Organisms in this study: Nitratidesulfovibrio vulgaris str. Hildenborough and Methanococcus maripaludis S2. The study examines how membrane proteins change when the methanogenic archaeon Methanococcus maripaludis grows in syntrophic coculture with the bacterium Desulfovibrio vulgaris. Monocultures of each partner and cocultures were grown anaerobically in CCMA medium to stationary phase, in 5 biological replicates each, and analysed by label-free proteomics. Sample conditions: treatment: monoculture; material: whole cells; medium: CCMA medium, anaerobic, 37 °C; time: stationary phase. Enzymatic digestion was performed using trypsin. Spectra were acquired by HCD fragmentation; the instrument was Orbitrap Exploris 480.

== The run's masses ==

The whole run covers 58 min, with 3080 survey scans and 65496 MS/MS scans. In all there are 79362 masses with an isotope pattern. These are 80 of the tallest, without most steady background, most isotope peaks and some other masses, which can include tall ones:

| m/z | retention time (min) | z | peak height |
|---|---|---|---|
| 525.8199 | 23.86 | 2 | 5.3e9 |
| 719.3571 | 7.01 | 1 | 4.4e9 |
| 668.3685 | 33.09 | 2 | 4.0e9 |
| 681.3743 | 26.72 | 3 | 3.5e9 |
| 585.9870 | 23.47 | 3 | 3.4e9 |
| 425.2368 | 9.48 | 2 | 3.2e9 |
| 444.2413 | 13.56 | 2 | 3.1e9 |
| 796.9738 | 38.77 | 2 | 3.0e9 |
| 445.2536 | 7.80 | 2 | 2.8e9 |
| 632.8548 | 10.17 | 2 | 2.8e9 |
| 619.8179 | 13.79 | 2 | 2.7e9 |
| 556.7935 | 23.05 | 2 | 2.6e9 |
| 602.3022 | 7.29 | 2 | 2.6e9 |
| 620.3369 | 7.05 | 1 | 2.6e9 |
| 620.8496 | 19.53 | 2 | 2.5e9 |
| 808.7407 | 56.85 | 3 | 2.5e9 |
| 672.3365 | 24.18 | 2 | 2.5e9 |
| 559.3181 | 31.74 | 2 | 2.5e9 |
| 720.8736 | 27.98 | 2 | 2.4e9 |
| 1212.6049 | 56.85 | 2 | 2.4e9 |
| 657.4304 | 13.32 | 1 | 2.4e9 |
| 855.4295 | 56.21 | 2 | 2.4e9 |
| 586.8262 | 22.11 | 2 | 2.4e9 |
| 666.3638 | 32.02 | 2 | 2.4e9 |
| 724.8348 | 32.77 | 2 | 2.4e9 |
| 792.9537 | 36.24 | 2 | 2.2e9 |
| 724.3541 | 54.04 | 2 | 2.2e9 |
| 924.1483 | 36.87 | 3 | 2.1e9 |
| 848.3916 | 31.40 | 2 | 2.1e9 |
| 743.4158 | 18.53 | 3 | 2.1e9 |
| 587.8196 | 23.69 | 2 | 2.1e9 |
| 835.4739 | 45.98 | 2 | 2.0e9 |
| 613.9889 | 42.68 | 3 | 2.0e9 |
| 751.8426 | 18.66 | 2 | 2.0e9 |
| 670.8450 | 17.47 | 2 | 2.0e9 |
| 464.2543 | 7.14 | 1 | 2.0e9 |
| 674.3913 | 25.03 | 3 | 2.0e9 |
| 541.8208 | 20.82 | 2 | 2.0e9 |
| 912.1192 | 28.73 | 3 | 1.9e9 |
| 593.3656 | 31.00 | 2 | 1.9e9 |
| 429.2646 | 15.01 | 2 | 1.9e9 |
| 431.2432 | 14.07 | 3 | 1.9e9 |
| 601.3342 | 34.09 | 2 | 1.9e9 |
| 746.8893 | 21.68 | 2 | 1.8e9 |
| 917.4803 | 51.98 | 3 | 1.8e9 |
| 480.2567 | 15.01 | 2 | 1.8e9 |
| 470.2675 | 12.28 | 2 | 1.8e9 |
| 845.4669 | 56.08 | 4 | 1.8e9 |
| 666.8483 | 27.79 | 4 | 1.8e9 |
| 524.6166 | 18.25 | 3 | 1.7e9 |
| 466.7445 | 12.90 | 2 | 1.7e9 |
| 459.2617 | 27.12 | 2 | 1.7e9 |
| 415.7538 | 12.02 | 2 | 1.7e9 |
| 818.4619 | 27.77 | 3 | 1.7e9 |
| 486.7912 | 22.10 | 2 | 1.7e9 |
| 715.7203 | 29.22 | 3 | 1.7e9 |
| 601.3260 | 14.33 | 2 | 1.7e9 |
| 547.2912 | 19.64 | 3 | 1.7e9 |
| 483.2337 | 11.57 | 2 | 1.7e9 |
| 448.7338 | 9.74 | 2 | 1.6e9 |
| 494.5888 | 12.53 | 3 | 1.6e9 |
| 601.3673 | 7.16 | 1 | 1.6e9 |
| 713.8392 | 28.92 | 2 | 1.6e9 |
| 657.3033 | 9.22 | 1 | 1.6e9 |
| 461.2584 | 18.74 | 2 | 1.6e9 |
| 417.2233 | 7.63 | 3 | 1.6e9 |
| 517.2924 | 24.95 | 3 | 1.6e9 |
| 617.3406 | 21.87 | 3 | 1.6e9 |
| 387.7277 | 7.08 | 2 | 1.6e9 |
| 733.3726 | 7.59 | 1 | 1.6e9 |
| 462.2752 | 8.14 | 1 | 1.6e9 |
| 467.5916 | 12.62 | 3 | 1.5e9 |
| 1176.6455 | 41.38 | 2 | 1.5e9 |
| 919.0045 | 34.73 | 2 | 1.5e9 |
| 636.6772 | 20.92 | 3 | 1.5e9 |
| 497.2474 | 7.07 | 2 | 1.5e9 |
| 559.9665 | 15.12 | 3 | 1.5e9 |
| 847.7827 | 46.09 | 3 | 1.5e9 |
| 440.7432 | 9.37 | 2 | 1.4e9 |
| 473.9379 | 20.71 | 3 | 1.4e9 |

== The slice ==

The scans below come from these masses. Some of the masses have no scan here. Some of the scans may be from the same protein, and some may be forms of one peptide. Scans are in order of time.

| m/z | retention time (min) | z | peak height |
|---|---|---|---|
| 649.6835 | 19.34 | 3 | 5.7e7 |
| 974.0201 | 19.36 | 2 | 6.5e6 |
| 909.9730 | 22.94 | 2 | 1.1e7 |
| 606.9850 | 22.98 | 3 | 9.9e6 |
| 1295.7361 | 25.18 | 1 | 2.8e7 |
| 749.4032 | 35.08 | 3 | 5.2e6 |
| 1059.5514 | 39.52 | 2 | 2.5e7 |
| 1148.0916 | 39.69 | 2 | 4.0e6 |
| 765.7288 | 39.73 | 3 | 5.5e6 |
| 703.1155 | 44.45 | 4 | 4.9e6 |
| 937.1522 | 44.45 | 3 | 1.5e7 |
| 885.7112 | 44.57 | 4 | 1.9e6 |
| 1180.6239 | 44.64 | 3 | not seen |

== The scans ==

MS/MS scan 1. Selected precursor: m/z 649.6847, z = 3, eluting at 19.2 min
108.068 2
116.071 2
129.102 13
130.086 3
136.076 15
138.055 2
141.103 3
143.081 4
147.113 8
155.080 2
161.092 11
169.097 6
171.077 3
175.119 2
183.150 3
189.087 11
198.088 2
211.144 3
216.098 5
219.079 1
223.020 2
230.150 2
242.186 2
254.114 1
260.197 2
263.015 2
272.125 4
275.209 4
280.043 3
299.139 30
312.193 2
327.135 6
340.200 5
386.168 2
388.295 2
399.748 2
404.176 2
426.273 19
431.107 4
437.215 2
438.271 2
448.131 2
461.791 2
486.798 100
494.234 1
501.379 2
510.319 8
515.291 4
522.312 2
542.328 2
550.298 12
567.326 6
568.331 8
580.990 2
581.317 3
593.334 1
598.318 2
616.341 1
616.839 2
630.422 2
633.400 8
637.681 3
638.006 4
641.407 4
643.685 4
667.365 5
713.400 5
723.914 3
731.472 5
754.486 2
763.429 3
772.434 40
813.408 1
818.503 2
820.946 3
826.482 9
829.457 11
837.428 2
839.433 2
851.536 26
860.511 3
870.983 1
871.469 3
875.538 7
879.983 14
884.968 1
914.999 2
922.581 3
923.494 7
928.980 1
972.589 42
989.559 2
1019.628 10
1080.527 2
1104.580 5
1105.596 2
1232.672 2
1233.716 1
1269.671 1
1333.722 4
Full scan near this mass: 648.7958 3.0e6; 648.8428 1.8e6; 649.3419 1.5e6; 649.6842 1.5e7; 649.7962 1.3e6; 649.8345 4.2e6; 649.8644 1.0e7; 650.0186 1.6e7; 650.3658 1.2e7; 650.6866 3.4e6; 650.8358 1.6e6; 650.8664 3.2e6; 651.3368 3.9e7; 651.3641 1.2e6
Sequence: TSTNPITKDEETELLKK
Confidence: moderate, 75%
Not ruled out: TSTNPITKDEETELIKK (very low, 25%)
Leucine and isoleucine cannot be told apart here.
Source protein: Carbamoyl phosphate synthase small chain (carA, Q6LWW5)
Fragment ions (first sequence): 147.113 y1 +K; 275.209 y2 +K; 388.295 y3 +L; 501.379 y4 +L; 630.422 y5 +E; 731.472 y6 +T; 860.511 y7 +E; 989.559 y8 +E; 1104.580 y9 +D; 1232.672 y10 +K; 616.839 y10^2; 1333.722 y11 +T; 667.365 y11^2; 723.914 y12^2 +I; 772.434 y13^2 +P; 829.457 y14^2 +N; 879.983 y15^2 +T; 923.494 y16^2 +S; 189.087 b2 +TS; 404.176 b4 +TN; 129.102 y1-H2O; 130.086 y1-NH3; 763.429 y13-H2O^2; 820.946 y14-NH3^2; 870.983 y15-H2O^2; 871.469 y15-NH3^2; 914.999 y16-NH3^2; 171.077 b2-H2O; 272.125 b3-H2O; 386.168 b4-H2O; 161.092 a2; 643.685 parent-H2O^3; 312.193 PIT internal

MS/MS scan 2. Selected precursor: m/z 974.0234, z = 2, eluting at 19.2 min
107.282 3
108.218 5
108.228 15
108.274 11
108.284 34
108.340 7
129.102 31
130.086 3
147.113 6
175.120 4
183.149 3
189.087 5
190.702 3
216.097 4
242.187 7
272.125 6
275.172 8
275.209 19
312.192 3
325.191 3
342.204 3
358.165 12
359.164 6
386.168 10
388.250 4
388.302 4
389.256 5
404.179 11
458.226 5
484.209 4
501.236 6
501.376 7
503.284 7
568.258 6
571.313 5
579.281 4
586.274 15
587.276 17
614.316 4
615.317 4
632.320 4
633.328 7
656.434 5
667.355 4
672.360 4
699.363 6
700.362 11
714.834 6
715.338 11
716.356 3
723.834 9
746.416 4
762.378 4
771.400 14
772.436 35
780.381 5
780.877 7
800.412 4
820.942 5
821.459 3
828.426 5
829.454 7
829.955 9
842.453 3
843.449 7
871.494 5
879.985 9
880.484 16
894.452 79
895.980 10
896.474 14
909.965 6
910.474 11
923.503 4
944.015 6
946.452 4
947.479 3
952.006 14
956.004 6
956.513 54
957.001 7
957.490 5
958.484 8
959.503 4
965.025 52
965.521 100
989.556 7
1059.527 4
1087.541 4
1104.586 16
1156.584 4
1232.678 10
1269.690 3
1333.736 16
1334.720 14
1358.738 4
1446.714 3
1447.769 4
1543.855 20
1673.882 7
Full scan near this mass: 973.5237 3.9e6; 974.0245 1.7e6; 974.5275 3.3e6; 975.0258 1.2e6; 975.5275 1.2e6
Sequence: TSTNPITKDEETELLKK
Confidence: moderate, 75%
Not ruled out: TSTNPITKDEETELIKK (very low, 25%)
Leucine and isoleucine cannot be told apart here.
Source protein: Carbamoyl phosphate synthase small chain (carA, Q6LWW5)
Fragment ions (first sequence): 147.113 y1 +K; 275.209 y2 +K; 501.376 y4 +LL; 989.556 y8; 1104.586 y9 +D; 1232.678 y10 +K; 1333.736 y11 +T; 667.355 y11^2; 1543.855 y13 +PI; 772.436 y13^2; 829.454 y14^2 +N; 879.985 y15^2 +T; 923.503 y16^2 +S; 189.087 b2 +TS; 404.179 b4 +TN; 501.236 b5 +P; 614.316 b6 +I; 843.449 b8 +TK; 958.484 b9 +D; 1087.541 b10 +E; 723.834 b13^2 +ETE; 780.381 b14^2 +L; 129.102 y1-H2O; 130.086 y1-NH3; 820.942 y14-NH3^2; 272.125 b3-H2O; 386.168 b4-H2O; 484.209 b5-NH3; 714.834 b13-H2O^2; 965.025 parent-H2O^2; 965.521 parent-NH3^2; 312.192 PIT internal; 325.191 NPI internal; 780.877 b14^2+i; 829.955 y14^2+i; 880.484 y15^2+i

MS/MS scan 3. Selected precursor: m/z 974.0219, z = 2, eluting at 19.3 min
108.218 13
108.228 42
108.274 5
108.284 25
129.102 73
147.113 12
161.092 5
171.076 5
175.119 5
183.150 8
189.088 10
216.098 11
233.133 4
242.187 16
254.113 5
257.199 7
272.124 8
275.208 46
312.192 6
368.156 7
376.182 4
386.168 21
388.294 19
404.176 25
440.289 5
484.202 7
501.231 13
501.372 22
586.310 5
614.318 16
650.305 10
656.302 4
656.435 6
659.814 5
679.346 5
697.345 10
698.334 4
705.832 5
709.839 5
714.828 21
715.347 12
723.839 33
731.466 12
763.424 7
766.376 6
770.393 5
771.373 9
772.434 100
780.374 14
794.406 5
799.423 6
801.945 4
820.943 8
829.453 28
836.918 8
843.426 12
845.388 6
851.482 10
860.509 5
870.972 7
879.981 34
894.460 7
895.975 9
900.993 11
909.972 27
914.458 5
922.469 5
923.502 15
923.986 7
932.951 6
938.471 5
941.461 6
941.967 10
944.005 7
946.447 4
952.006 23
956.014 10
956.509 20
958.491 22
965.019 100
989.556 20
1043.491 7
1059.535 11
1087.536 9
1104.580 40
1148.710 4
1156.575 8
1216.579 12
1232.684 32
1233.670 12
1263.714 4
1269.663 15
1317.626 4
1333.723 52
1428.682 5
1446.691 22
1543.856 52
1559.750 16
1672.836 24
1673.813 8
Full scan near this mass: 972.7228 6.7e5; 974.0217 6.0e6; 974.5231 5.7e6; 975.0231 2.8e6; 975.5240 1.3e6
Sequence: TSTNPITKDEETELLKK
Confidence: moderate, 75%
Not ruled out: TSTNPITKDEETELIKK (very low, 25%)
Leucine and isoleucine cannot be told apart here.
Source protein: Carbamoyl phosphate synthase small chain (carA, Q6LWW5)
Fragment ions (first sequence): 147.113 y1 +K; 275.208 y2 +K; 388.294 y3 +L; 501.372 y4 +L; 731.466 y6 +TE; 860.509 y7 +E; 989.556 y8 +E; 1104.580 y9 +D; 1232.684 y10 +K; 1333.723 y11 +T; 1543.856 y13 +PI; 772.434 y13^2; 829.453 y14^2 +N; 879.981 y15^2 +T; 923.502 y16^2 +S; 189.088 b2 +TS; 404.176 b4 +TN; 501.231 b5 +P; 614.318 b6 +I; 958.491 b9 +TKD; 1087.536 b10 +E; 1216.579 b11 +E; 1317.626 b12 +T; 723.839 b13^2 +E; 1559.750 b14 +L; 780.374 b14^2; 1672.836 b15 +L; 836.918 b15^2; 129.102 y1-H2O; 257.199 y2-H2O; 763.424 y13-H2O^2; 820.943 y14-NH3^2; 870.972 y15-H2O^2; 171.076 b2-H2O; 272.124 b3-H2O; 386.168 b4-H2O; 484.202 b5-NH3; 697.345 b7-H2O; 698.334 b7-NH3; 941.461 b9-NH3; 650.305 b12-H2O^2; 714.828 b13-H2O^2; 771.373 b14-H2O^2; 161.092 a2; 376.182 a4; 1059.535 a10; 965.019 parent-H2O^2; 216.098 TN internal; 242.187 LK internal; 312.192 PIT internal; 440.289 PITK internal

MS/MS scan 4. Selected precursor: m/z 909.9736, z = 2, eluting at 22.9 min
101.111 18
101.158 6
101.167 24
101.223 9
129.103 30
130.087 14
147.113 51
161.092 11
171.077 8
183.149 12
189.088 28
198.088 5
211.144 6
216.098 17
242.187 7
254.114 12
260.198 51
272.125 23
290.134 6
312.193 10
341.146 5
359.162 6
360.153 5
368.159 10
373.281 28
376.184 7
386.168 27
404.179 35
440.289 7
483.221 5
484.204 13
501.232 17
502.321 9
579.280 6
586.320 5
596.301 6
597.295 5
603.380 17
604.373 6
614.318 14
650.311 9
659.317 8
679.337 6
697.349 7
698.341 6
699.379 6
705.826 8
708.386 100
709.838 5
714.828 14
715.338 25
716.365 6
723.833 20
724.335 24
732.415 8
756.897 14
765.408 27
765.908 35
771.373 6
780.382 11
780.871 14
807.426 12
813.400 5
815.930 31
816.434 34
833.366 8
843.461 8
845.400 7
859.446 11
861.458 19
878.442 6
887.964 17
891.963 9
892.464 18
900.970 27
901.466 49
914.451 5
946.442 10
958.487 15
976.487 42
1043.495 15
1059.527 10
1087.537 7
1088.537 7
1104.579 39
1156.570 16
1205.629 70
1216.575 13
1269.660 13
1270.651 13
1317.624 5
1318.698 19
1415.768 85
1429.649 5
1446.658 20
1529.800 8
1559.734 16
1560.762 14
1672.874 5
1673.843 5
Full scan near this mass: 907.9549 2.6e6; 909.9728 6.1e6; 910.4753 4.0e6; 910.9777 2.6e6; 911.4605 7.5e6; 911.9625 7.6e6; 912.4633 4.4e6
Sequence: TSTNPITKDEETELLK
Confidence: moderate, 75%
Not ruled out: TSTNPITKDEETELIK (very low, 25%)
Leucine and isoleucine cannot be told apart here.
Source protein: Carbamoyl phosphate synthase small chain (carA, Q6LWW5)
Fragment ions (first sequence): 147.113 y1 +K; 260.198 y2 +L; 373.281 y3 +L; 502.321 y4 +E; 603.380 y5 +T; 732.415 y6 +E; 861.458 y7 +E; 976.487 y8 +D; 1104.579 y9 +K; 1205.629 y10 +T; 1318.698 y11 +I; 1415.768 y12 +P; 708.386 y12^2; 1529.800 y13 +N; 765.408 y13^2; 815.930 y14^2 +T; 859.446 y15^2 +S; 189.088 b2 +TS; 290.134 b3 +T; 404.179 b4 +N; 501.232 b5 +P; 614.318 b6 +I; 843.461 b8 +TK; 958.487 b9 +D; 1087.537 b10 +E; 1216.575 b11 +E; 1317.624 b12 +T; 659.317 b12^2; 1446.658 b13 +E; 723.833 b13^2; 1559.734 b14 +L; 780.382 b14^2; 129.103 y1-H2O; 130.087 y1-NH3; 242.187 y2-H2O; 699.379 y12-H2O^2; 756.897 y13-NH3^2; 807.426 y14-NH3^2; 171.077 b2-H2O; 272.125 b3-H2O; 386.168 b4-H2O; 483.221 b5-H2O; 484.204 b5-NH3; 596.301 b6-H2O; 597.295 b6-NH3; 697.349 b7-H2O; 698.341 b7-NH3; 650.311 b12-H2O^2; 1429.649 b13-NH3; 714.828 b13-H2O^2; 771.373 b14-H2O^2; 161.092 a2; 376.184 a4; 586.320 a6; 1059.527 a10; 900.970 parent-H2O^2; 901.466 parent-NH3^2; 183.149 PI-CO internal; 198.088 TN-H2O internal; 211.144 PI internal; 216.098 TN internal; 312.193 PIT internal; 440.289 PITK internal; 724.335 b13^2+i; 765.908 y13^2+i; 816.434 y14^2+i; 1088.537 b10+i

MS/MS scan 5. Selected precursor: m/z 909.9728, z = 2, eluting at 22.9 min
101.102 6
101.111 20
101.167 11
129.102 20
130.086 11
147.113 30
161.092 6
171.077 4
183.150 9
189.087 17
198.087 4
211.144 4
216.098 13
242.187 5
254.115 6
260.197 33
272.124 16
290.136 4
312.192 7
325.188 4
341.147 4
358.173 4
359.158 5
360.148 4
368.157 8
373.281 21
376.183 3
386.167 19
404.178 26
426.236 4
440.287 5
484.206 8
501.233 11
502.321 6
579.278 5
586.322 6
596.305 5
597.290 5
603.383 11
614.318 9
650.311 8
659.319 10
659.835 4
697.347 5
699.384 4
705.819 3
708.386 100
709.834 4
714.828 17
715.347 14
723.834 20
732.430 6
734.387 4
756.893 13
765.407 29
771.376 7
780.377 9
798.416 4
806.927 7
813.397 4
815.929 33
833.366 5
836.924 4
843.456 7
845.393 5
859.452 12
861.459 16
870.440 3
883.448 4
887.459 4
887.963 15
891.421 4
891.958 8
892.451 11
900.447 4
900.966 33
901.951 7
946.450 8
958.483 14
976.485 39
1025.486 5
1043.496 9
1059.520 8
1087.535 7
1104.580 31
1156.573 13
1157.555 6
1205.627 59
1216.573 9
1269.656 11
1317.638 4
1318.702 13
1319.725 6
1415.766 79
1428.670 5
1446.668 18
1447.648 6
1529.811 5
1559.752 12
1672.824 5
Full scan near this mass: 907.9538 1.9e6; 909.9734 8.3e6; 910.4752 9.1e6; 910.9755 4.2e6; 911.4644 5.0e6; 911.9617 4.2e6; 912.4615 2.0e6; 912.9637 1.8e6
Sequence: TSTNPITKDEETELLK
Confidence: moderate, 75%
Not ruled out: TSTNPITKDEETELIK (very low, 25%)
Leucine and isoleucine cannot be told apart here.
Source protein: Carbamoyl phosphate synthase small chain (carA, Q6LWW5)
Fragment ions (first sequence): 147.113 y1 +K; 260.197 y2 +L; 373.281 y3 +L; 502.321 y4 +E; 861.459 y7 +EET; 976.485 y8 +D; 1104.580 y9 +K; 1205.627 y10 +T; 1318.702 y11 +I; 1415.766 y12 +P; 708.386 y12^2; 1529.811 y13 +N; 765.407 y13^2; 815.929 y14^2 +T; 859.452 y15^2 +S; 189.087 b2 +TS; 290.136 b3 +T; 404.178 b4 +N; 501.233 b5 +P; 614.318 b6 +I; 843.456 b8 +TK; 958.483 b9 +D; 1087.535 b10 +E; 1216.573 b11 +E; 1317.638 b12 +T; 659.319 b12^2; 1446.668 b13 +E; 723.834 b13^2; 1559.752 b14 +L; 780.377 b14^2; 1672.824 b15 +L; 836.924 b15^2; 129.102 y1-H2O; 130.086 y1-NH3; 242.187 y2-H2O; 699.384 y12-H2O^2; 756.893 y13-NH3^2; 806.927 y14-H2O^2; 171.077 b2-H2O; 272.124 b3-H2O; 386.167 b4-H2O; 484.206 b5-NH3; 596.305 b6-H2O; 597.290 b6-NH3; 697.347 b7-H2O; 650.311 b12-H2O^2; 1428.670 b13-H2O; 714.828 b13-H2O^2; 771.376 b14-H2O^2; 161.092 a2; 376.183 a4; 586.322 a6; 900.966 parent-H2O^2; 183.150 PI-CO internal; 198.087 TN-H2O internal; 211.144 PI internal; 216.098 TN internal; 312.192 PIT internal; 325.188 NPI internal; 426.236 TNPI internal; 440.287 PITK internal

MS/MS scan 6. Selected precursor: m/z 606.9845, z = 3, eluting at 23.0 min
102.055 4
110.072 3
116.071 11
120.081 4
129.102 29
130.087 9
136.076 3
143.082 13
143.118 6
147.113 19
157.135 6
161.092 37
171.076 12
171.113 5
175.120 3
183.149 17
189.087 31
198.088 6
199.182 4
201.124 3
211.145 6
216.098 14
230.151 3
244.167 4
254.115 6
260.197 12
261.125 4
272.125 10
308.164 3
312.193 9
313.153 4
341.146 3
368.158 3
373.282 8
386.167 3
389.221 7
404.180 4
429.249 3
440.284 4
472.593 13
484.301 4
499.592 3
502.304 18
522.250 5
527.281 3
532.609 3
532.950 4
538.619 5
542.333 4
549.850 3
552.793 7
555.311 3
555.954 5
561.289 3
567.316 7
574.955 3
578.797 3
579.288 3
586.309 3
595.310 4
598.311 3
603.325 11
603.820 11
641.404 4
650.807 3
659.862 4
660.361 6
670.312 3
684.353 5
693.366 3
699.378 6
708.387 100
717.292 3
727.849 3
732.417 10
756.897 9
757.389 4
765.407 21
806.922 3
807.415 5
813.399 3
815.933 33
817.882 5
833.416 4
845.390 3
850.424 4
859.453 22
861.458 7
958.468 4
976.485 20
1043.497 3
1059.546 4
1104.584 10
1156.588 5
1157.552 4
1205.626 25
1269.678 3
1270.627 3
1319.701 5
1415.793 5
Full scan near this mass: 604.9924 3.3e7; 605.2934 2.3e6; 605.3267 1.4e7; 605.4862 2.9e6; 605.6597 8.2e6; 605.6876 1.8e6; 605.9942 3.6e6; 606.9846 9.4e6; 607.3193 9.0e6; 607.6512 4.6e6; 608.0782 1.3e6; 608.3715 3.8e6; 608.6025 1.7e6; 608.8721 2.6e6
Sequence: TSTNPITKDEETELLK
Confidence: moderate, 75%
Not ruled out: TSTNPITKDEETELIK (very low, 25%)
Leucine and isoleucine cannot be told apart here.
Source protein: Carbamoyl phosphate synthase small chain (carA, Q6LWW5)
Fragment ions (first sequence): 147.113 y1 +K; 260.197 y2 +L; 373.282 y3 +L; 732.417 y6 +ETE; 861.458 y7 +E; 976.485 y8 +D; 1104.584 y9 +K; 552.793 y9^2; 1205.626 y10 +T; 603.325 y10^2; 659.862 y11^2 +I; 708.387 y12^2 +P; 765.407 y13^2 +N; 815.933 y14^2 +T; 859.453 y15^2 +S; 189.087 b2 +TS; 404.180 b4 +TN; 129.102 y1-H2O; 130.087 y1-NH3; 699.378 y12-H2O^2; 756.897 y13-NH3^2; 806.922 y14-H2O^2; 807.415 y14-NH3^2; 171.076 b2-H2O; 272.125 b3-H2O; 386.167 b4-H2O; 650.807 b12-NH3^2; 161.092 a2; 183.149 PI-CO internal; 198.088 TN-H2O internal; 211.145 PI internal; 216.098 TN internal; 230.151 TK internal; 312.193 PIT internal; 313.153 TNP internal; 555.311 PITKD internal; 684.353 PITKDE internal; 102.055 immonium E; 660.361 y11^2+i

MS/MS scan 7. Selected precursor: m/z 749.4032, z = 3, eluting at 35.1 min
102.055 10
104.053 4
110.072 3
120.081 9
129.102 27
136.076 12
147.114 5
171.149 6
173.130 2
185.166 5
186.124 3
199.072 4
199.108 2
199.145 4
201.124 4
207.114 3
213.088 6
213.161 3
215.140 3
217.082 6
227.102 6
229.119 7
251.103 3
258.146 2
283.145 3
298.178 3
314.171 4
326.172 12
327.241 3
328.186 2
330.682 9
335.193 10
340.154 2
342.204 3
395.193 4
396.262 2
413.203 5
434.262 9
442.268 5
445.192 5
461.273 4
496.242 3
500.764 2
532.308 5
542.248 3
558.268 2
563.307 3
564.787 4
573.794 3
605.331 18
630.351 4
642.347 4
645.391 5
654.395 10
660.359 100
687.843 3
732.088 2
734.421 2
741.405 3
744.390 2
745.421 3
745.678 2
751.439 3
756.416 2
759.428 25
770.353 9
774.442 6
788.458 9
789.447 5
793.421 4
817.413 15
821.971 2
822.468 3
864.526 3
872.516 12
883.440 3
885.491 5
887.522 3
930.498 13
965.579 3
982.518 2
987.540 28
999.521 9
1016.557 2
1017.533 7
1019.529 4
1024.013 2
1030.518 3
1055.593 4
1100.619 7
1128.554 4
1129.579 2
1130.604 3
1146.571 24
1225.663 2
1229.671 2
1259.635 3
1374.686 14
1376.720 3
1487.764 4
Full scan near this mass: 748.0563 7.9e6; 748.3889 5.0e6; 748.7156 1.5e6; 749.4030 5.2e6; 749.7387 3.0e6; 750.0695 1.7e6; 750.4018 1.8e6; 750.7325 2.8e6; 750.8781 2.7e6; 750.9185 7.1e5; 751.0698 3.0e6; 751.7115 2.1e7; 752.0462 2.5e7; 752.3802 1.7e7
Sequence: KVVDYPDISEIDLVPEVSTK
Confidence: very high, 99%
Source protein: Carbamoyl phosphate synthase small chain (carA, Q6LWW5)
Fragment ions: 147.114 y1 +K; 335.193 y3 +ST; 434.262 y4 +V; 563.307 y5 +E; 660.359 y6 +P; 330.682 y6^2; 759.428 y7 +V; 872.516 y8 +L; 987.540 y9 +D; 1100.619 y10 +I; 1229.671 y11 +E; 327.241 b3 +KVV; 442.268 b4 +D; 605.331 b5 +Y; 817.413 b7 +PD; 930.498 b8 +I; 1017.533 b9 +S; 1146.571 b10 +E; 573.794 b10^2; 1374.686 b12 +ID; 687.843 b12^2; 1487.764 b13 +L; 744.390 b13^2; 129.102 y1-H2O; 642.347 y6-H2O; 999.521 b9-H2O; 1128.554 b10-H2O; 564.787 b10-H2O^2; 171.149 VV-CO internal; 173.130 IS-CO internal; 185.166 LV-CO internal; 199.072 SE-H2O internal; 199.108 PE-CO internal; 199.145 VV internal; 201.124 IS internal; 213.088 PD internal; 213.161 LV internal; 217.082 SE internal; 227.102 PE internal; 229.119 DI internal; 314.171 VVD internal; 326.172 PDI internal; 328.186 DLV internal; 342.204 IDL internal; 413.203 PDIS internal; 445.192 DISE internal; 542.248 PDISE internal; 102.055 immonium E; 136.076 immonium Y

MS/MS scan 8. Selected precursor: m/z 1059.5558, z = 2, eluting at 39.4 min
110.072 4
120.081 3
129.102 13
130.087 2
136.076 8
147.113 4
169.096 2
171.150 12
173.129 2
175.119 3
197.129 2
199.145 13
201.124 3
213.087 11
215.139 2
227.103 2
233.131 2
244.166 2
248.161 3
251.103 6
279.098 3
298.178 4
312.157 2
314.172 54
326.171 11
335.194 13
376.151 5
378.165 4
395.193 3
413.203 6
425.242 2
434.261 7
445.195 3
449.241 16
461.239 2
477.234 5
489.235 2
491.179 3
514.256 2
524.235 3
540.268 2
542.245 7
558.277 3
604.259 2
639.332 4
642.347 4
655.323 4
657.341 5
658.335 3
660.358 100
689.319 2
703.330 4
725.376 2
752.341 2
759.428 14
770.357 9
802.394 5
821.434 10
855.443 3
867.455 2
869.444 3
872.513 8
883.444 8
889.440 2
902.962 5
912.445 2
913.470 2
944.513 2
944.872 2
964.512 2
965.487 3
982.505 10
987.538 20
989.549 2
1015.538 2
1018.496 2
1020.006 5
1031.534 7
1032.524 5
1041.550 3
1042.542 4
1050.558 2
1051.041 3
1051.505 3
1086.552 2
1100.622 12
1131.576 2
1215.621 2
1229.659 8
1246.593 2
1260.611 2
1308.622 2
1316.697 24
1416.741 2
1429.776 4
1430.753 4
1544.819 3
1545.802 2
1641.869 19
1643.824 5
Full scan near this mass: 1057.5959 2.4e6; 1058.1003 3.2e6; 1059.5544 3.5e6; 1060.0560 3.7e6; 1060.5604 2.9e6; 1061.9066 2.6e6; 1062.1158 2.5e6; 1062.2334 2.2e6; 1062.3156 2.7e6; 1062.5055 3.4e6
Compared with scan 7, this peptide measures about 128.09 Da lighter. Shared peaks include scan 7's y3, y4, y6, y7, y8, y9, y10 and y11. Shifted by that mass: scan 7's b3 to 199.145 (b2 here), b4 to 314.172 (b3 here), b5 to 477.234 (b4 here), b7 to 689.319 (b6 here), b8 to 802.394 (b7 here).
Sequence: VVDYPDISEIDLVPEVSTK
Confidence: very high, 99%
Source protein: Carbamoyl phosphate synthase small chain (carA, Q6LWW5)
Fragment ions: 147.113 y1 +K; 248.161 y2 +T; 335.194 y3 +S; 434.261 y4 +V; 660.358 y6 +PE; 759.428 y7 +V; 872.513 y8 +L; 987.538 y9 +D; 1100.622 y10 +I; 1229.659 y11 +E; 1316.697 y12 +S; 1429.776 y13 +I; 1544.819 y14 +D; 1641.869 y15 +P; 821.434 y15^2; 902.962 y16^2 +Y; 199.145 b2 +VV; 314.172 b3 +D; 477.234 b4 +Y; 689.319 b6 +PD; 802.394 b7 +I; 889.440 b8 +S; 1246.593 b11 +EID; 129.102 y1-H2O; 130.087 y1-NH3; 642.347 y6-H2O; 171.150 a2; 449.241 a4; 1051.041 parent-NH3^2; 173.129 IS-CO internal; 197.129 VP internal; 201.124 IS internal; 213.087 PD internal; 227.103 PE internal; 251.103 DY-CO internal; 279.098 DY internal; 326.171 PDI internal; 376.151 DYP internal; 378.165 VDY internal; 413.203 PDIS internal; 425.242 DLVP internal; 445.195 DISE internal; 489.235 YPDI internal; 491.179 DYPD internal; 514.256 PEVST internal; 542.245 PDISE internal; 136.076 immonium Y

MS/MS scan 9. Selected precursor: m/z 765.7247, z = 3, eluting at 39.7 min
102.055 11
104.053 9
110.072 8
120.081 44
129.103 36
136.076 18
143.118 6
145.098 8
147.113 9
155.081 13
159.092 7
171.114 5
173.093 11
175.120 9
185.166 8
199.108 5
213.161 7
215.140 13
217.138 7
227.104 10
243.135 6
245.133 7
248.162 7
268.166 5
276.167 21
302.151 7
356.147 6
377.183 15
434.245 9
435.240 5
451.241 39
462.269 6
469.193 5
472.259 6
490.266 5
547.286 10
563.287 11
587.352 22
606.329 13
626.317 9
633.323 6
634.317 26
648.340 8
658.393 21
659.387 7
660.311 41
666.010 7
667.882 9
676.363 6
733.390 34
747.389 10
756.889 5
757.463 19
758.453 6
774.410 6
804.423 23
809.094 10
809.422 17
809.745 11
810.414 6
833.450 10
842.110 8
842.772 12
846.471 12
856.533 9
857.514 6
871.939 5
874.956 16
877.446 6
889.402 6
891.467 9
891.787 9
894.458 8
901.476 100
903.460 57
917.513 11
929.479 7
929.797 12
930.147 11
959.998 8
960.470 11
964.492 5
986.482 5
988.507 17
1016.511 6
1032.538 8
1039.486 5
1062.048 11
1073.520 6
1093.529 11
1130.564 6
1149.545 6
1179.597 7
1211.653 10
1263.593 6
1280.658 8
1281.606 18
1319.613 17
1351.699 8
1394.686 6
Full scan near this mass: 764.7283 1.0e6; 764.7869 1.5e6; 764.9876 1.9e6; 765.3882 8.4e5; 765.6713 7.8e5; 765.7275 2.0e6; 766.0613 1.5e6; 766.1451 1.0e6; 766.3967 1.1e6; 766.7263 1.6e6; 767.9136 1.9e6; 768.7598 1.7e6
Sequence: ELDEFLKEYNIPGISGVDTR
Confidence: very high, 99%
Source protein: Carbamoyl phosphate synthase small chain (carA, Q6LWW5)
Fragment ions: 175.120 y1 +R; 276.167 y2 +T; 490.266 y4 +VD; 547.286 y5 +G; 634.317 y6 +S; 804.423 y8 +GI; 901.476 y9 +P; 451.241 y9^2; 243.135 b2 +EL; 1281.606 b10; 1394.686 b11 +I; 903.460 b16^2; 469.193 b4-H2O; 986.482 b8-H2O; 1149.545 b9-H2O; 1263.593 b10-H2O; 894.458 b16-H2O^2; 102.055 a1; 215.140 a2; 268.166 IPG internal; 120.081 immonium F; 136.076 immonium Y
Probable second peptide in the scan: ATFGIGPGDKATFDALGIEWTK/3 at m/z 765.73, with 147.113 y1; 173.093 b2; 248.162 y2; 377.183 b4; 563.287 y4; 733.390 y6; 846.471 y7; 917.513 y8; 1032.538 y9; 1280.658 y11; 1351.699 y12

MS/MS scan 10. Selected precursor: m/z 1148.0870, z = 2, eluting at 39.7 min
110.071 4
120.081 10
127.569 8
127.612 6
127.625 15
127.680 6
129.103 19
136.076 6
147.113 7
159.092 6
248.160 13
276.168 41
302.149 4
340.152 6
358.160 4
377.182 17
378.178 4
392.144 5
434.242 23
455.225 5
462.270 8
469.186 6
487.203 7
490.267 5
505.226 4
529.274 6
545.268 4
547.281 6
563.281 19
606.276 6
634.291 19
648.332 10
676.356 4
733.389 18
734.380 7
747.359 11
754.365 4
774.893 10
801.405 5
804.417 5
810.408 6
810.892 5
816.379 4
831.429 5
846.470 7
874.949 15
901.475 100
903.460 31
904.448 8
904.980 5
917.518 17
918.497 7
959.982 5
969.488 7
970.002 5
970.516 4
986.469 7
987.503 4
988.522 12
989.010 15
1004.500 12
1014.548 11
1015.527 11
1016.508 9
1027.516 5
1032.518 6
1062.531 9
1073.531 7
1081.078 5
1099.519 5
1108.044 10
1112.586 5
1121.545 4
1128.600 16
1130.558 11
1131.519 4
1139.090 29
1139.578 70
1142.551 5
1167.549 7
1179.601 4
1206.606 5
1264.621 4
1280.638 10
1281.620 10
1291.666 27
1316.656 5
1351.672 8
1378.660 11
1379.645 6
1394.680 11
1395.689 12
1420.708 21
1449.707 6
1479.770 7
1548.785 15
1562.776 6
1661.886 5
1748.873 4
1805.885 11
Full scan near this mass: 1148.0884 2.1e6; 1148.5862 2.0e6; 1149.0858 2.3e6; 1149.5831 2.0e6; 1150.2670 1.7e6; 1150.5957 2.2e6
Same neutral mass as scan 9, in a different charge state and at about the same time. Shared peaks include that scan's b10, b11, b16^2, y2, y4, y5, y8 and y9.
Sequence: ELDEFLKEYNIPGISGVDTR
Confidence: very high, 99%
Source protein: Carbamoyl phosphate synthase small chain (carA, Q6LWW5)
Fragment ions: 276.168 y2 +TR; 490.267 y4 +VD; 547.281 y5 +G; 804.417 y8 +GIS; 901.475 y9 +P; 1014.548 y10 +I; 1128.600 y11 +N; 1291.666 y12 +Y; 1420.708 y13 +E; 1661.886 y15 +LK; 904.980 y16^2 +F; 969.488 y17^2 +E; 358.160 b3 +ELD; 487.203 b4 +E; 747.359 b6 +FL; 1004.500 b8 +KE; 1167.549 b9 +Y; 1281.620 b10 +N; 1394.680 b11 +I; 1548.785 b13 +PG; 774.893 b13^2; 831.429 b14^2 +I; 1748.873 b15 +S; 874.949 b15^2; 1805.885 b16 +G; 903.460 b16^2; 529.274 y5-H2O; 340.152 b3-H2O; 469.186 b4-H2O; 986.469 b8-H2O; 1139.090 parent-H2O^2; 1139.578 parent-NH3^2; 392.144 DEF internal; 505.226 LDEF internal; 120.081 immonium F; 136.076 immonium Y; 1395.689 b11+i
Probable second peptide in the scan: ATFGIGPGDKATFDALGIEWTK/2 at m/z 1148.09, with 147.113 y1; 248.160 y2; 377.182 b4; 434.242 y3; 563.281 y4; 733.389 y6; 846.470 y7; 1015.527 b11; 1179.601 y10; 1378.660 b14; 1449.707 b15; 1562.776 b16

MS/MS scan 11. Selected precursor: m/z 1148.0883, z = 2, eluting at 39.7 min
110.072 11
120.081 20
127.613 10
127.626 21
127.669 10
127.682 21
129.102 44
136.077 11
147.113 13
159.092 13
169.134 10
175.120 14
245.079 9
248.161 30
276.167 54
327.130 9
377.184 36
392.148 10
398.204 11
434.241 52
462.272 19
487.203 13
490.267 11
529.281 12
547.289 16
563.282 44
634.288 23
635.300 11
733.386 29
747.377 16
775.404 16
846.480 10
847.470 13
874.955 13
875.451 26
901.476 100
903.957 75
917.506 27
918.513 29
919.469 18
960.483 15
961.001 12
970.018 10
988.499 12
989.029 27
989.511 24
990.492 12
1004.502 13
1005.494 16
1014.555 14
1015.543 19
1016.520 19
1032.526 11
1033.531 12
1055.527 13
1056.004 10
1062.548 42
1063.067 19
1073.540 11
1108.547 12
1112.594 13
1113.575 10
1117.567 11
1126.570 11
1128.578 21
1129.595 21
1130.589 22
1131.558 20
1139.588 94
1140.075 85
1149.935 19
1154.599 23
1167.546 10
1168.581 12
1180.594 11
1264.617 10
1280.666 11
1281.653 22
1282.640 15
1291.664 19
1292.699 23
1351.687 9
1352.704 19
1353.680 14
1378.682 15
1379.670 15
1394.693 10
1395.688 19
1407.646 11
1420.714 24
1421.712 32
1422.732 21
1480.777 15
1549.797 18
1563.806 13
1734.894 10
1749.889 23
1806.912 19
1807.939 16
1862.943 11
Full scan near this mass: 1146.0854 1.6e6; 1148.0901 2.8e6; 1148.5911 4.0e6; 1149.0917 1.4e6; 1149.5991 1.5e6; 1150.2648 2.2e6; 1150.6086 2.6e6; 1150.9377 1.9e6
The same precursor as scan 10 and at about the same time. Shared peaks include that scan's b15^2, y2, y4, y5, y9, y10, y12 and y13.
Sequence: ELDEFLKEYNIPGISGVDTR
Confidence: high, 90%
Source protein: Carbamoyl phosphate synthase small chain (carA, Q6LWW5)
Fragment ions: 175.120 y1 +R; 276.167 y2 +T; 490.267 y4 +VD; 547.289 y5 +G; 901.476 y9; 1014.555 y10 +I; 1291.664 y12 +YN; 1420.714 y13 +E; 487.203 b4; 875.451 b7 +FLK; 1004.502 b8 +E; 1167.546 b9 +Y; 1394.693 b11 +NI; 874.955 b15^2; 529.281 y5-H2O; 960.483 y17-H2O^2; 961.001 y17-NH3^2; 1139.588 parent-NH3^2; 392.148 DEF internal; 120.081 immonium F; 136.077 immonium Y; 1421.712 y13+i
Probable second peptide in the scan: ATFGIGPGDKATFDALGIEWTK/2 at m/z 1148.09, with 147.113 y1; 248.161 y2; 377.184 b4; 434.241 y3; 563.282 y4; 733.386 y6; 846.480 y7; 1351.687 y12

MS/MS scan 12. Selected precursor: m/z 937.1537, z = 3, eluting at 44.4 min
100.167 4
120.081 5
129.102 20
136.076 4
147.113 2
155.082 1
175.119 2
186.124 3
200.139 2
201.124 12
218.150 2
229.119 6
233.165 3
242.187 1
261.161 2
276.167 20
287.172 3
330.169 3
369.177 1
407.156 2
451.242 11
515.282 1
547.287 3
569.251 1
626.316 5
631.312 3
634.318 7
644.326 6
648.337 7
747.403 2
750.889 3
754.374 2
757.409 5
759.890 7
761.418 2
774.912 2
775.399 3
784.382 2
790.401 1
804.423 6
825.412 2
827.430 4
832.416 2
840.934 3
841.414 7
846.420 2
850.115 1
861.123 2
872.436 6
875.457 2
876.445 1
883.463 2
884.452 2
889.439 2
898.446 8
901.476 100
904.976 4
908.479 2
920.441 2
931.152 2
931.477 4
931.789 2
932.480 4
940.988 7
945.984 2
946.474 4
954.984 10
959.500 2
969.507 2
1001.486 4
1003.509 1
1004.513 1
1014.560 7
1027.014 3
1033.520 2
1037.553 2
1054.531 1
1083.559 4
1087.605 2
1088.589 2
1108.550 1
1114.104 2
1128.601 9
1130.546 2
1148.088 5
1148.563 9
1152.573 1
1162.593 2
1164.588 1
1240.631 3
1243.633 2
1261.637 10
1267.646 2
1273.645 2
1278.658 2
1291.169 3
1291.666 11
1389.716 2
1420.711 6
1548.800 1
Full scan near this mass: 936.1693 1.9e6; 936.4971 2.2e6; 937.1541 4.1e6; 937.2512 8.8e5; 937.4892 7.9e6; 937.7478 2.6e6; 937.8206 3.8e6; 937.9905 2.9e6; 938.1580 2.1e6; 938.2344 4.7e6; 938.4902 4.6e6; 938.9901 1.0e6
Relative to scan 11, the neutral mass is about 514.28 Da heavier. The peaks in common include scan 11's y1, y2, y5, y9, y10, y12 and y13. Moved by the same mass: scan 11's b4 to 1001.486 (b9 here), b7 to 1389.716 (b12 here).
Sequence: DITGKELDEFLKEYNIPGISGVDTR
Confidence: very high, 99%
Source protein: Carbamoyl phosphate synthase small chain (carA, Q6LWW5)
Fragment ions: 175.119 y1 +R; 276.167 y2 +T; 547.287 y5 +GVD; 634.318 y6 +S; 747.403 y7 +I; 804.423 y8 +G; 901.476 y9 +P; 451.242 y9^2; 1014.560 y10 +I; 1128.601 y11 +N; 1291.666 y12 +Y; 1420.711 y13 +E; 1548.800 y14 +K; 774.912 y14^2; 904.976 y16^2 +FL; 969.507 y17^2 +E; 1027.014 y18^2 +D; 1083.559 y19^2 +L; 1148.088 y20^2 +E; 1240.631 y22^2 +GK; 827.430 y22^3; 1291.169 y23^2 +T; 229.119 b2 +DI; 330.169 b3 +T; 515.282 b5 +GK; 644.326 b6 +E; 757.409 b7 +L; 872.436 b8 +D; 1001.486 b9 +E; 1148.563 b10 +F; 1261.637 b11 +L; 631.312 b11^2; 1389.716 b12 +K; 759.890 b13^2 +E; 841.414 b14^2 +Y; 898.446 b15^2 +N; 954.984 b16^2 +I; 1003.509 b17^2 +P; 1267.646 b23^2; 883.463 y9-H2O; 884.452 y9-NH3; 1273.645 y12-H2O; 369.177 b4-H2O; 626.316 b6-H2O; 1130.546 b10-H2O; 1243.633 b11-H2O; 750.889 b13-H2O^2; 832.416 b14-H2O^2; 889.439 b15-H2O^2; 945.984 b16-H2O^2; 946.474 b16-NH3^2; 201.124 a2; 931.152 parent-H2O^3; 931.477 parent-NH3^3; 155.082 PG internal; 186.124 GK internal; 233.165 FL-CO internal; 242.187 LK internal; 261.161 FL internal; 287.172 TGK internal; 407.156 EYN internal; 120.081 immonium F; 136.076 immonium Y

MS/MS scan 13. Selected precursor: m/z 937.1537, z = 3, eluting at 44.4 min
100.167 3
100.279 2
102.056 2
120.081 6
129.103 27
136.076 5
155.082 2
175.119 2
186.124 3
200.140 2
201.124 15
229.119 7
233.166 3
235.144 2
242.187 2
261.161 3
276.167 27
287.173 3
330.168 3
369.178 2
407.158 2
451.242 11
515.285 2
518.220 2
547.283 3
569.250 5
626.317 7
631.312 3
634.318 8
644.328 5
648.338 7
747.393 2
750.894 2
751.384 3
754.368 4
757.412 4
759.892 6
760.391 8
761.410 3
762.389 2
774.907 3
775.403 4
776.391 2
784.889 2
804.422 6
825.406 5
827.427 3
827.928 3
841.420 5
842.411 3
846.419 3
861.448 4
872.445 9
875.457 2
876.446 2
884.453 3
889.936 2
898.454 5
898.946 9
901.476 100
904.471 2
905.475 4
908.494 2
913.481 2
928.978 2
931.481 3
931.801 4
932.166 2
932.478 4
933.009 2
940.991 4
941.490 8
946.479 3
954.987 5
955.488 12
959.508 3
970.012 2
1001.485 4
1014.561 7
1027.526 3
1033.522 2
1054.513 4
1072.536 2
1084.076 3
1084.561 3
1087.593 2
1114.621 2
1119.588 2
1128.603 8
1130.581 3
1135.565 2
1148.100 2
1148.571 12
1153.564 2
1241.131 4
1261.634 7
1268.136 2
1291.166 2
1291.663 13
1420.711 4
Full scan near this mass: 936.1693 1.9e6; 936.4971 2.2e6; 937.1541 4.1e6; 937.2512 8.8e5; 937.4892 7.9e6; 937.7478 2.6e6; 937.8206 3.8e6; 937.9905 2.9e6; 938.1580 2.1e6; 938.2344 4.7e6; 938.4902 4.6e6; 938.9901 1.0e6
Same precursor as scan 12 and at about the same time. Recurring here: scan 12's y9^2, y10, y11, y12, y13, y14^2, y22^3 and y23^2.
Sequence: DITGKELDEFLKEYNIPGISGVDTR
Confidence: very high, 99%
Source protein: Carbamoyl phosphate synthase small chain (carA, Q6LWW5)
Fragment ions: 175.119 y1 +R; 276.167 y2 +T; 547.283 y5 +GVD; 634.318 y6 +S; 804.422 y8 +GI; 901.476 y9 +P; 451.242 y9^2; 1014.561 y10 +I; 1128.603 y11 +N; 1291.663 y12 +Y; 1420.711 y13 +E; 774.907 y14^2 +K; 827.427 y22^3; 1291.166 y23^2 +T; 229.119 b2 +DI; 330.168 b3 +T; 515.285 b5 +GK; 644.328 b6 +E; 757.412 b7 +L; 872.445 b8 +D; 1001.485 b9 +E; 1261.634 b11 +FL; 759.892 b13^2 +KE; 841.420 b14^2 +Y; 954.987 b16^2 +NI; 884.453 y9-NH3; 369.178 b4-H2O; 626.317 b6-H2O; 751.384 b13-NH3^2; 889.936 b15-NH3^2; 946.479 b16-NH3^2; 201.124 a2; 931.481 parent-NH3^3; 155.082 PG internal; 186.124 GK internal; 233.166 FL-CO internal; 242.187 LK internal; 261.161 FL internal; 287.173 TGK internal; 407.158 EYN internal; 102.056 immonium E; 120.081 immonium F; 136.076 immonium Y; 760.391 b13^2+i; 775.403 y14^2+i

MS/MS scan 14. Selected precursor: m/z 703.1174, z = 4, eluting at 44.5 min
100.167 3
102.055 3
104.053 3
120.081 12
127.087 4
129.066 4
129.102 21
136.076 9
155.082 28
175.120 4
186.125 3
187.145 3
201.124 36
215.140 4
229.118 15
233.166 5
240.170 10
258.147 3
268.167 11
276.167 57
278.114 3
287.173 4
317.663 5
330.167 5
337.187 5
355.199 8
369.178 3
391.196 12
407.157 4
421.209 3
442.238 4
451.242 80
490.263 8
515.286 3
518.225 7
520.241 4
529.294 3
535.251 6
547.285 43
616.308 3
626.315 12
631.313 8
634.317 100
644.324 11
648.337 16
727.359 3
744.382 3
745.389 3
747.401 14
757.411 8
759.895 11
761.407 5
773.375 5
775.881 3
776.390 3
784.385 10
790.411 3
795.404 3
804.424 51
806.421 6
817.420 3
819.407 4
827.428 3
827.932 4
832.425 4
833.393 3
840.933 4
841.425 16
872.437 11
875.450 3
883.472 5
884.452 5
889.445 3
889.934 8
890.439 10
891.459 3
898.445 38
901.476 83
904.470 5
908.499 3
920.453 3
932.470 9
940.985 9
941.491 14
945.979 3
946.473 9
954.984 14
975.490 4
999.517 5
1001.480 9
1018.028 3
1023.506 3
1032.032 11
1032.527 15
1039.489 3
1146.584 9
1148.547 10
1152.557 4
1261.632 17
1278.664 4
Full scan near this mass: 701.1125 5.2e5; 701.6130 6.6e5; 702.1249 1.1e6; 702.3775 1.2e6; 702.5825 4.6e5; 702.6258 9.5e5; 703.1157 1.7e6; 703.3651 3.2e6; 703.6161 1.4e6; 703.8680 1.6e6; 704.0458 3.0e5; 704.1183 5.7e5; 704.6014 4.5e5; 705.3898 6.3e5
Same neutral mass as scan 12, in a different charge state and at about the same time. Recurring here: scan 12's y2, y5, y6, y7, y8, y9, y9^2 and y22^3.
Sequence: DITGKELDEFLKEYNIPGISGVDTR
Confidence: very high, 99%
Source protein: Carbamoyl phosphate synthase small chain (carA, Q6LWW5)
Fragment ions: 175.120 y1 +R; 276.167 y2 +T; 391.196 y3 +D; 490.263 y4 +V; 547.285 y5 +G; 634.317 y6 +S; 317.663 y6^2; 747.401 y7 +I; 804.424 y8 +G; 901.476 y9 +P; 451.242 y9^2; 827.428 y22^3; 229.118 b2 +DI; 330.167 b3 +T; 515.286 b5 +GK; 258.147 b5^2; 644.324 b6 +E; 757.411 b7 +L; 872.437 b8 +D; 1001.480 b9 +E; 1148.547 b10 +F; 1261.632 b11 +L; 631.313 b11^2; 759.895 b13^2 +KE; 841.425 b14^2 +Y; 898.445 b15^2 +N; 954.984 b16^2 +I; 1032.032 b18^2 +PG; 616.308 y6-H2O; 883.472 y9-H2O; 884.452 y9-NH3; 442.238 y9-H2O^2; 369.178 b4-H2O; 626.315 b6-H2O; 832.425 b14-H2O^2; 889.445 b15-H2O^2; 889.934 b15-NH3^2; 945.979 b16-H2O^2; 946.473 b16-NH3^2; 1023.506 b18-NH3^2; 201.124 a2; 127.087 PG-CO internal; 155.082 PG internal; 186.125 GK internal; 187.145 IT-CO internal; 215.140 IT internal; 268.167 IPG internal; 278.114 YN internal; 287.173 TGK internal; 355.199 PGIS internal; 407.157 EYN internal; 421.209 KEY internal; 520.241 EYNI internal; 535.251 KEYN internal; 102.055 immonium E; 120.081 immonium F; 136.076 immonium Y; 890.439 b15-NH3^2+i; 1032.527 b18^2+i

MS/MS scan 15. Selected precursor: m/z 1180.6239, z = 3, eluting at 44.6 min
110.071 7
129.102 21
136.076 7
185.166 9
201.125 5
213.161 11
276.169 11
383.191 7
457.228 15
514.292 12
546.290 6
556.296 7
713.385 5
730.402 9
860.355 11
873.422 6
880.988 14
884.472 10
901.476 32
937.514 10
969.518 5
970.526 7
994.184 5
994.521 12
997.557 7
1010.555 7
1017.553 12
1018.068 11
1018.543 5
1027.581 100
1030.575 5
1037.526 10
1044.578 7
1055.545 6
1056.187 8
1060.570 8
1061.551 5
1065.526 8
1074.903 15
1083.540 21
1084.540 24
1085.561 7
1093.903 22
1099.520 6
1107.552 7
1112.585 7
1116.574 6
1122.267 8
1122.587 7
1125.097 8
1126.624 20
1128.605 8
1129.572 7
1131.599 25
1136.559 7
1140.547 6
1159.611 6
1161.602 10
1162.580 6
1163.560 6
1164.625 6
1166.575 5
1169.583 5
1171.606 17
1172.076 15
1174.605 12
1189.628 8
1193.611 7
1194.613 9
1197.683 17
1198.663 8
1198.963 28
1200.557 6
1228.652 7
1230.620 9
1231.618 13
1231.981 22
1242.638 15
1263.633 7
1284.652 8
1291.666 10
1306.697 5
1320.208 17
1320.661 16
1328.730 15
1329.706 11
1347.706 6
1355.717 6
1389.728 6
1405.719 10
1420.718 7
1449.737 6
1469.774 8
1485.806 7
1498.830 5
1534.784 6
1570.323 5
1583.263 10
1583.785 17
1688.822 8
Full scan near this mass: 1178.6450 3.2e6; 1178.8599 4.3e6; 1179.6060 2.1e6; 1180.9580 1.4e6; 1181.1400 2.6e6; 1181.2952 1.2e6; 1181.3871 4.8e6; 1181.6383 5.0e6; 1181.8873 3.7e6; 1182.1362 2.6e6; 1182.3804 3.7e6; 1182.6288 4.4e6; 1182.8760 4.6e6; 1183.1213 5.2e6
Against scan 14, this peptide measures about 730.41 Da heavier. The peaks in common include that scan's y2 and y9. Moved by the same mass, divided by the ion's charge: that scan's b3 to 1060.570 (b10 here), b13^2 to 1125.097 (b20^2 here), b15^2 to 1263.633 (b22^2 here), b16^2 to 1320.208 (b23^2 here).
Sequence: AEGFVVKDITGKELDEFLKEYNIPGISGVDTR
Confidence: high, 90%
Source protein: Carbamoyl phosphate synthase small chain (carA, Q6LWW5)
Fragment ions: 276.169 y2 +TR; 901.476 y9; 1128.605 y11 +NI; 1291.666 y12 +Y; 1420.718 y13 +E; 969.518 y17^2; 1083.540 y19^2 +LD; 1347.706 y24^2; 1060.570 b10; 1125.097 b20^2; 1263.633 b22^2 +YN; 1320.208 b23^2 +I; 556.296 y11-NH3^2; 1231.618 y22-H2O^2; 713.385 b7-H2O; 1228.652 b12-NH3; 1469.774 b14-H2O; 1116.574 b20-NH3^2; 1174.605 parent-H2O^3; 136.076 immonium Y

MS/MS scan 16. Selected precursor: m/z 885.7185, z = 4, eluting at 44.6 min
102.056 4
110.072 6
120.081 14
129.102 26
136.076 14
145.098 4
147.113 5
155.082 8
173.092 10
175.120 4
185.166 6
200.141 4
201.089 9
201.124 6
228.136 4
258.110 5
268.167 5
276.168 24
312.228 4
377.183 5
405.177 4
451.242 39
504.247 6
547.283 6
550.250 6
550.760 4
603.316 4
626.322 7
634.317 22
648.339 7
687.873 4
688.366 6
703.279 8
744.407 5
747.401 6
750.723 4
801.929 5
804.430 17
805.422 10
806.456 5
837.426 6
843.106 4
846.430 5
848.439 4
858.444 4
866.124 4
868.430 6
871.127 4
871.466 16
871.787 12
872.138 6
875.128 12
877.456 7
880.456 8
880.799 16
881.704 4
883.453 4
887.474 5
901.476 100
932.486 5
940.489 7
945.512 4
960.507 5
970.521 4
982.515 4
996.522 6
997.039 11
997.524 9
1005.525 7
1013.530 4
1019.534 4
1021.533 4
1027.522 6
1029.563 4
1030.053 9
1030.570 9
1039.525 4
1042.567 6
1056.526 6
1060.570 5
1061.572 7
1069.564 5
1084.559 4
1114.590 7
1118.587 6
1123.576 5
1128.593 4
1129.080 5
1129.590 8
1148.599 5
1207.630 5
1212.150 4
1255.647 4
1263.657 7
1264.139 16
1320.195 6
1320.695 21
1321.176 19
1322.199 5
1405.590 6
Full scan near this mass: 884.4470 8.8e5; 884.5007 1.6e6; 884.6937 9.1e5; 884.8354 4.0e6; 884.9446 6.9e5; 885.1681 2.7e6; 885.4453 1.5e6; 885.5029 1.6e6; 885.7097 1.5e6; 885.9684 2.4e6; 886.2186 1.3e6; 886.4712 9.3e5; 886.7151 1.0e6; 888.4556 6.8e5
Same neutral mass as scan 15, in a different charge state and at about the same time. Recurring here: scan 15's b10, b22^2, b23^2, y2, y9 and y11.
Sequence: AEGFVVKDITGKELDEFLKEYNIPGISGVDTR
Confidence: very high, 99%
Source protein: Carbamoyl phosphate synthase small chain (carA, Q6LWW5)
Fragment ions: 175.120 y1 +R; 276.168 y2 +T; 547.283 y5 +GVD; 634.317 y6 +S; 747.401 y7 +I; 804.430 y8 +G; 901.476 y9 +P; 451.242 y9^2; 1128.593 y11 +NI; 1212.150 y21^2; 201.089 b2 +AE; 258.110 b3 +G; 405.177 b4 +F; 504.247 b5 +V; 603.316 b6 +V; 846.430 b8 +KD; 1060.570 b10 +IT; 687.873 b13^2 +GKE; 744.407 b14^2 +L; 801.929 b15^2 +D; 996.522 b18^2 +EFL; 1263.657 b22^2; 1320.195 b23^2 +I; 880.456 b23^3; 883.453 y9-H2O; 997.524 y10-NH3; 960.507 y17-H2O^2; 1042.567 b10-H2O; 173.092 a2; 377.183 a4; 155.082 PG internal; 200.141 NI-CO internal; 201.124 IS internal; 228.136 NI internal; 268.167 IPG internal; 102.056 immonium E; 120.081 immonium F; 136.076 immonium Y; 880.799 b23^3+i

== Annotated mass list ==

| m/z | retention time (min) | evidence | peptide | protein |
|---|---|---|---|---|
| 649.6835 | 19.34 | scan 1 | TSTNPITKDEETELLKK (I or L uncertain) | carA |
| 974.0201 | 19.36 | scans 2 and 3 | TSTNPITKDEETELLKK (I or L uncertain) | carA |
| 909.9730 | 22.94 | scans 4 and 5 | TSTNPITKDEETELLK (I or L uncertain) | carA |
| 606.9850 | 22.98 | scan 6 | TSTNPITKDEETELLK (I or L uncertain) | carA |
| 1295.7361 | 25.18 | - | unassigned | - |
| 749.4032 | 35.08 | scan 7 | KVVDYPDISEIDLVPEVSTK | carA |
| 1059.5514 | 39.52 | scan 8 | VVDYPDISEIDLVPEVSTK | carA |
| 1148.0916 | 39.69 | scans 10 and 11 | ELDEFLKEYNIPGISGVDTR | carA |
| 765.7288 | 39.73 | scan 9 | ELDEFLKEYNIPGISGVDTR | carA |
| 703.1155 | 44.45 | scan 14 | DITGKELDEFLKEYNIPGISGVDTR | carA |
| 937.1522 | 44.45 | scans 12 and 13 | DITGKELDEFLKEYNIPGISGVDTR | carA |
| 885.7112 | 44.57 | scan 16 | AEGFVVKDITGKELDEFLKEYNIPGISGVDTR | carA |
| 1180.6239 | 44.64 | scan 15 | AEGFVVKDITGKELDEFLKEYNIPGISGVDTR | carA |

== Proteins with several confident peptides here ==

- Scans 1, 2, 3, 4, 5, 6, 7, 8, 9, 10, 11, 12, 13, 14, 15 and 16: 7 peptides of Carbamoyl phosphate synthase small chain (carA, Q6LWW5). These scans cover residues 75-106 and 124-159 of its 366 residues.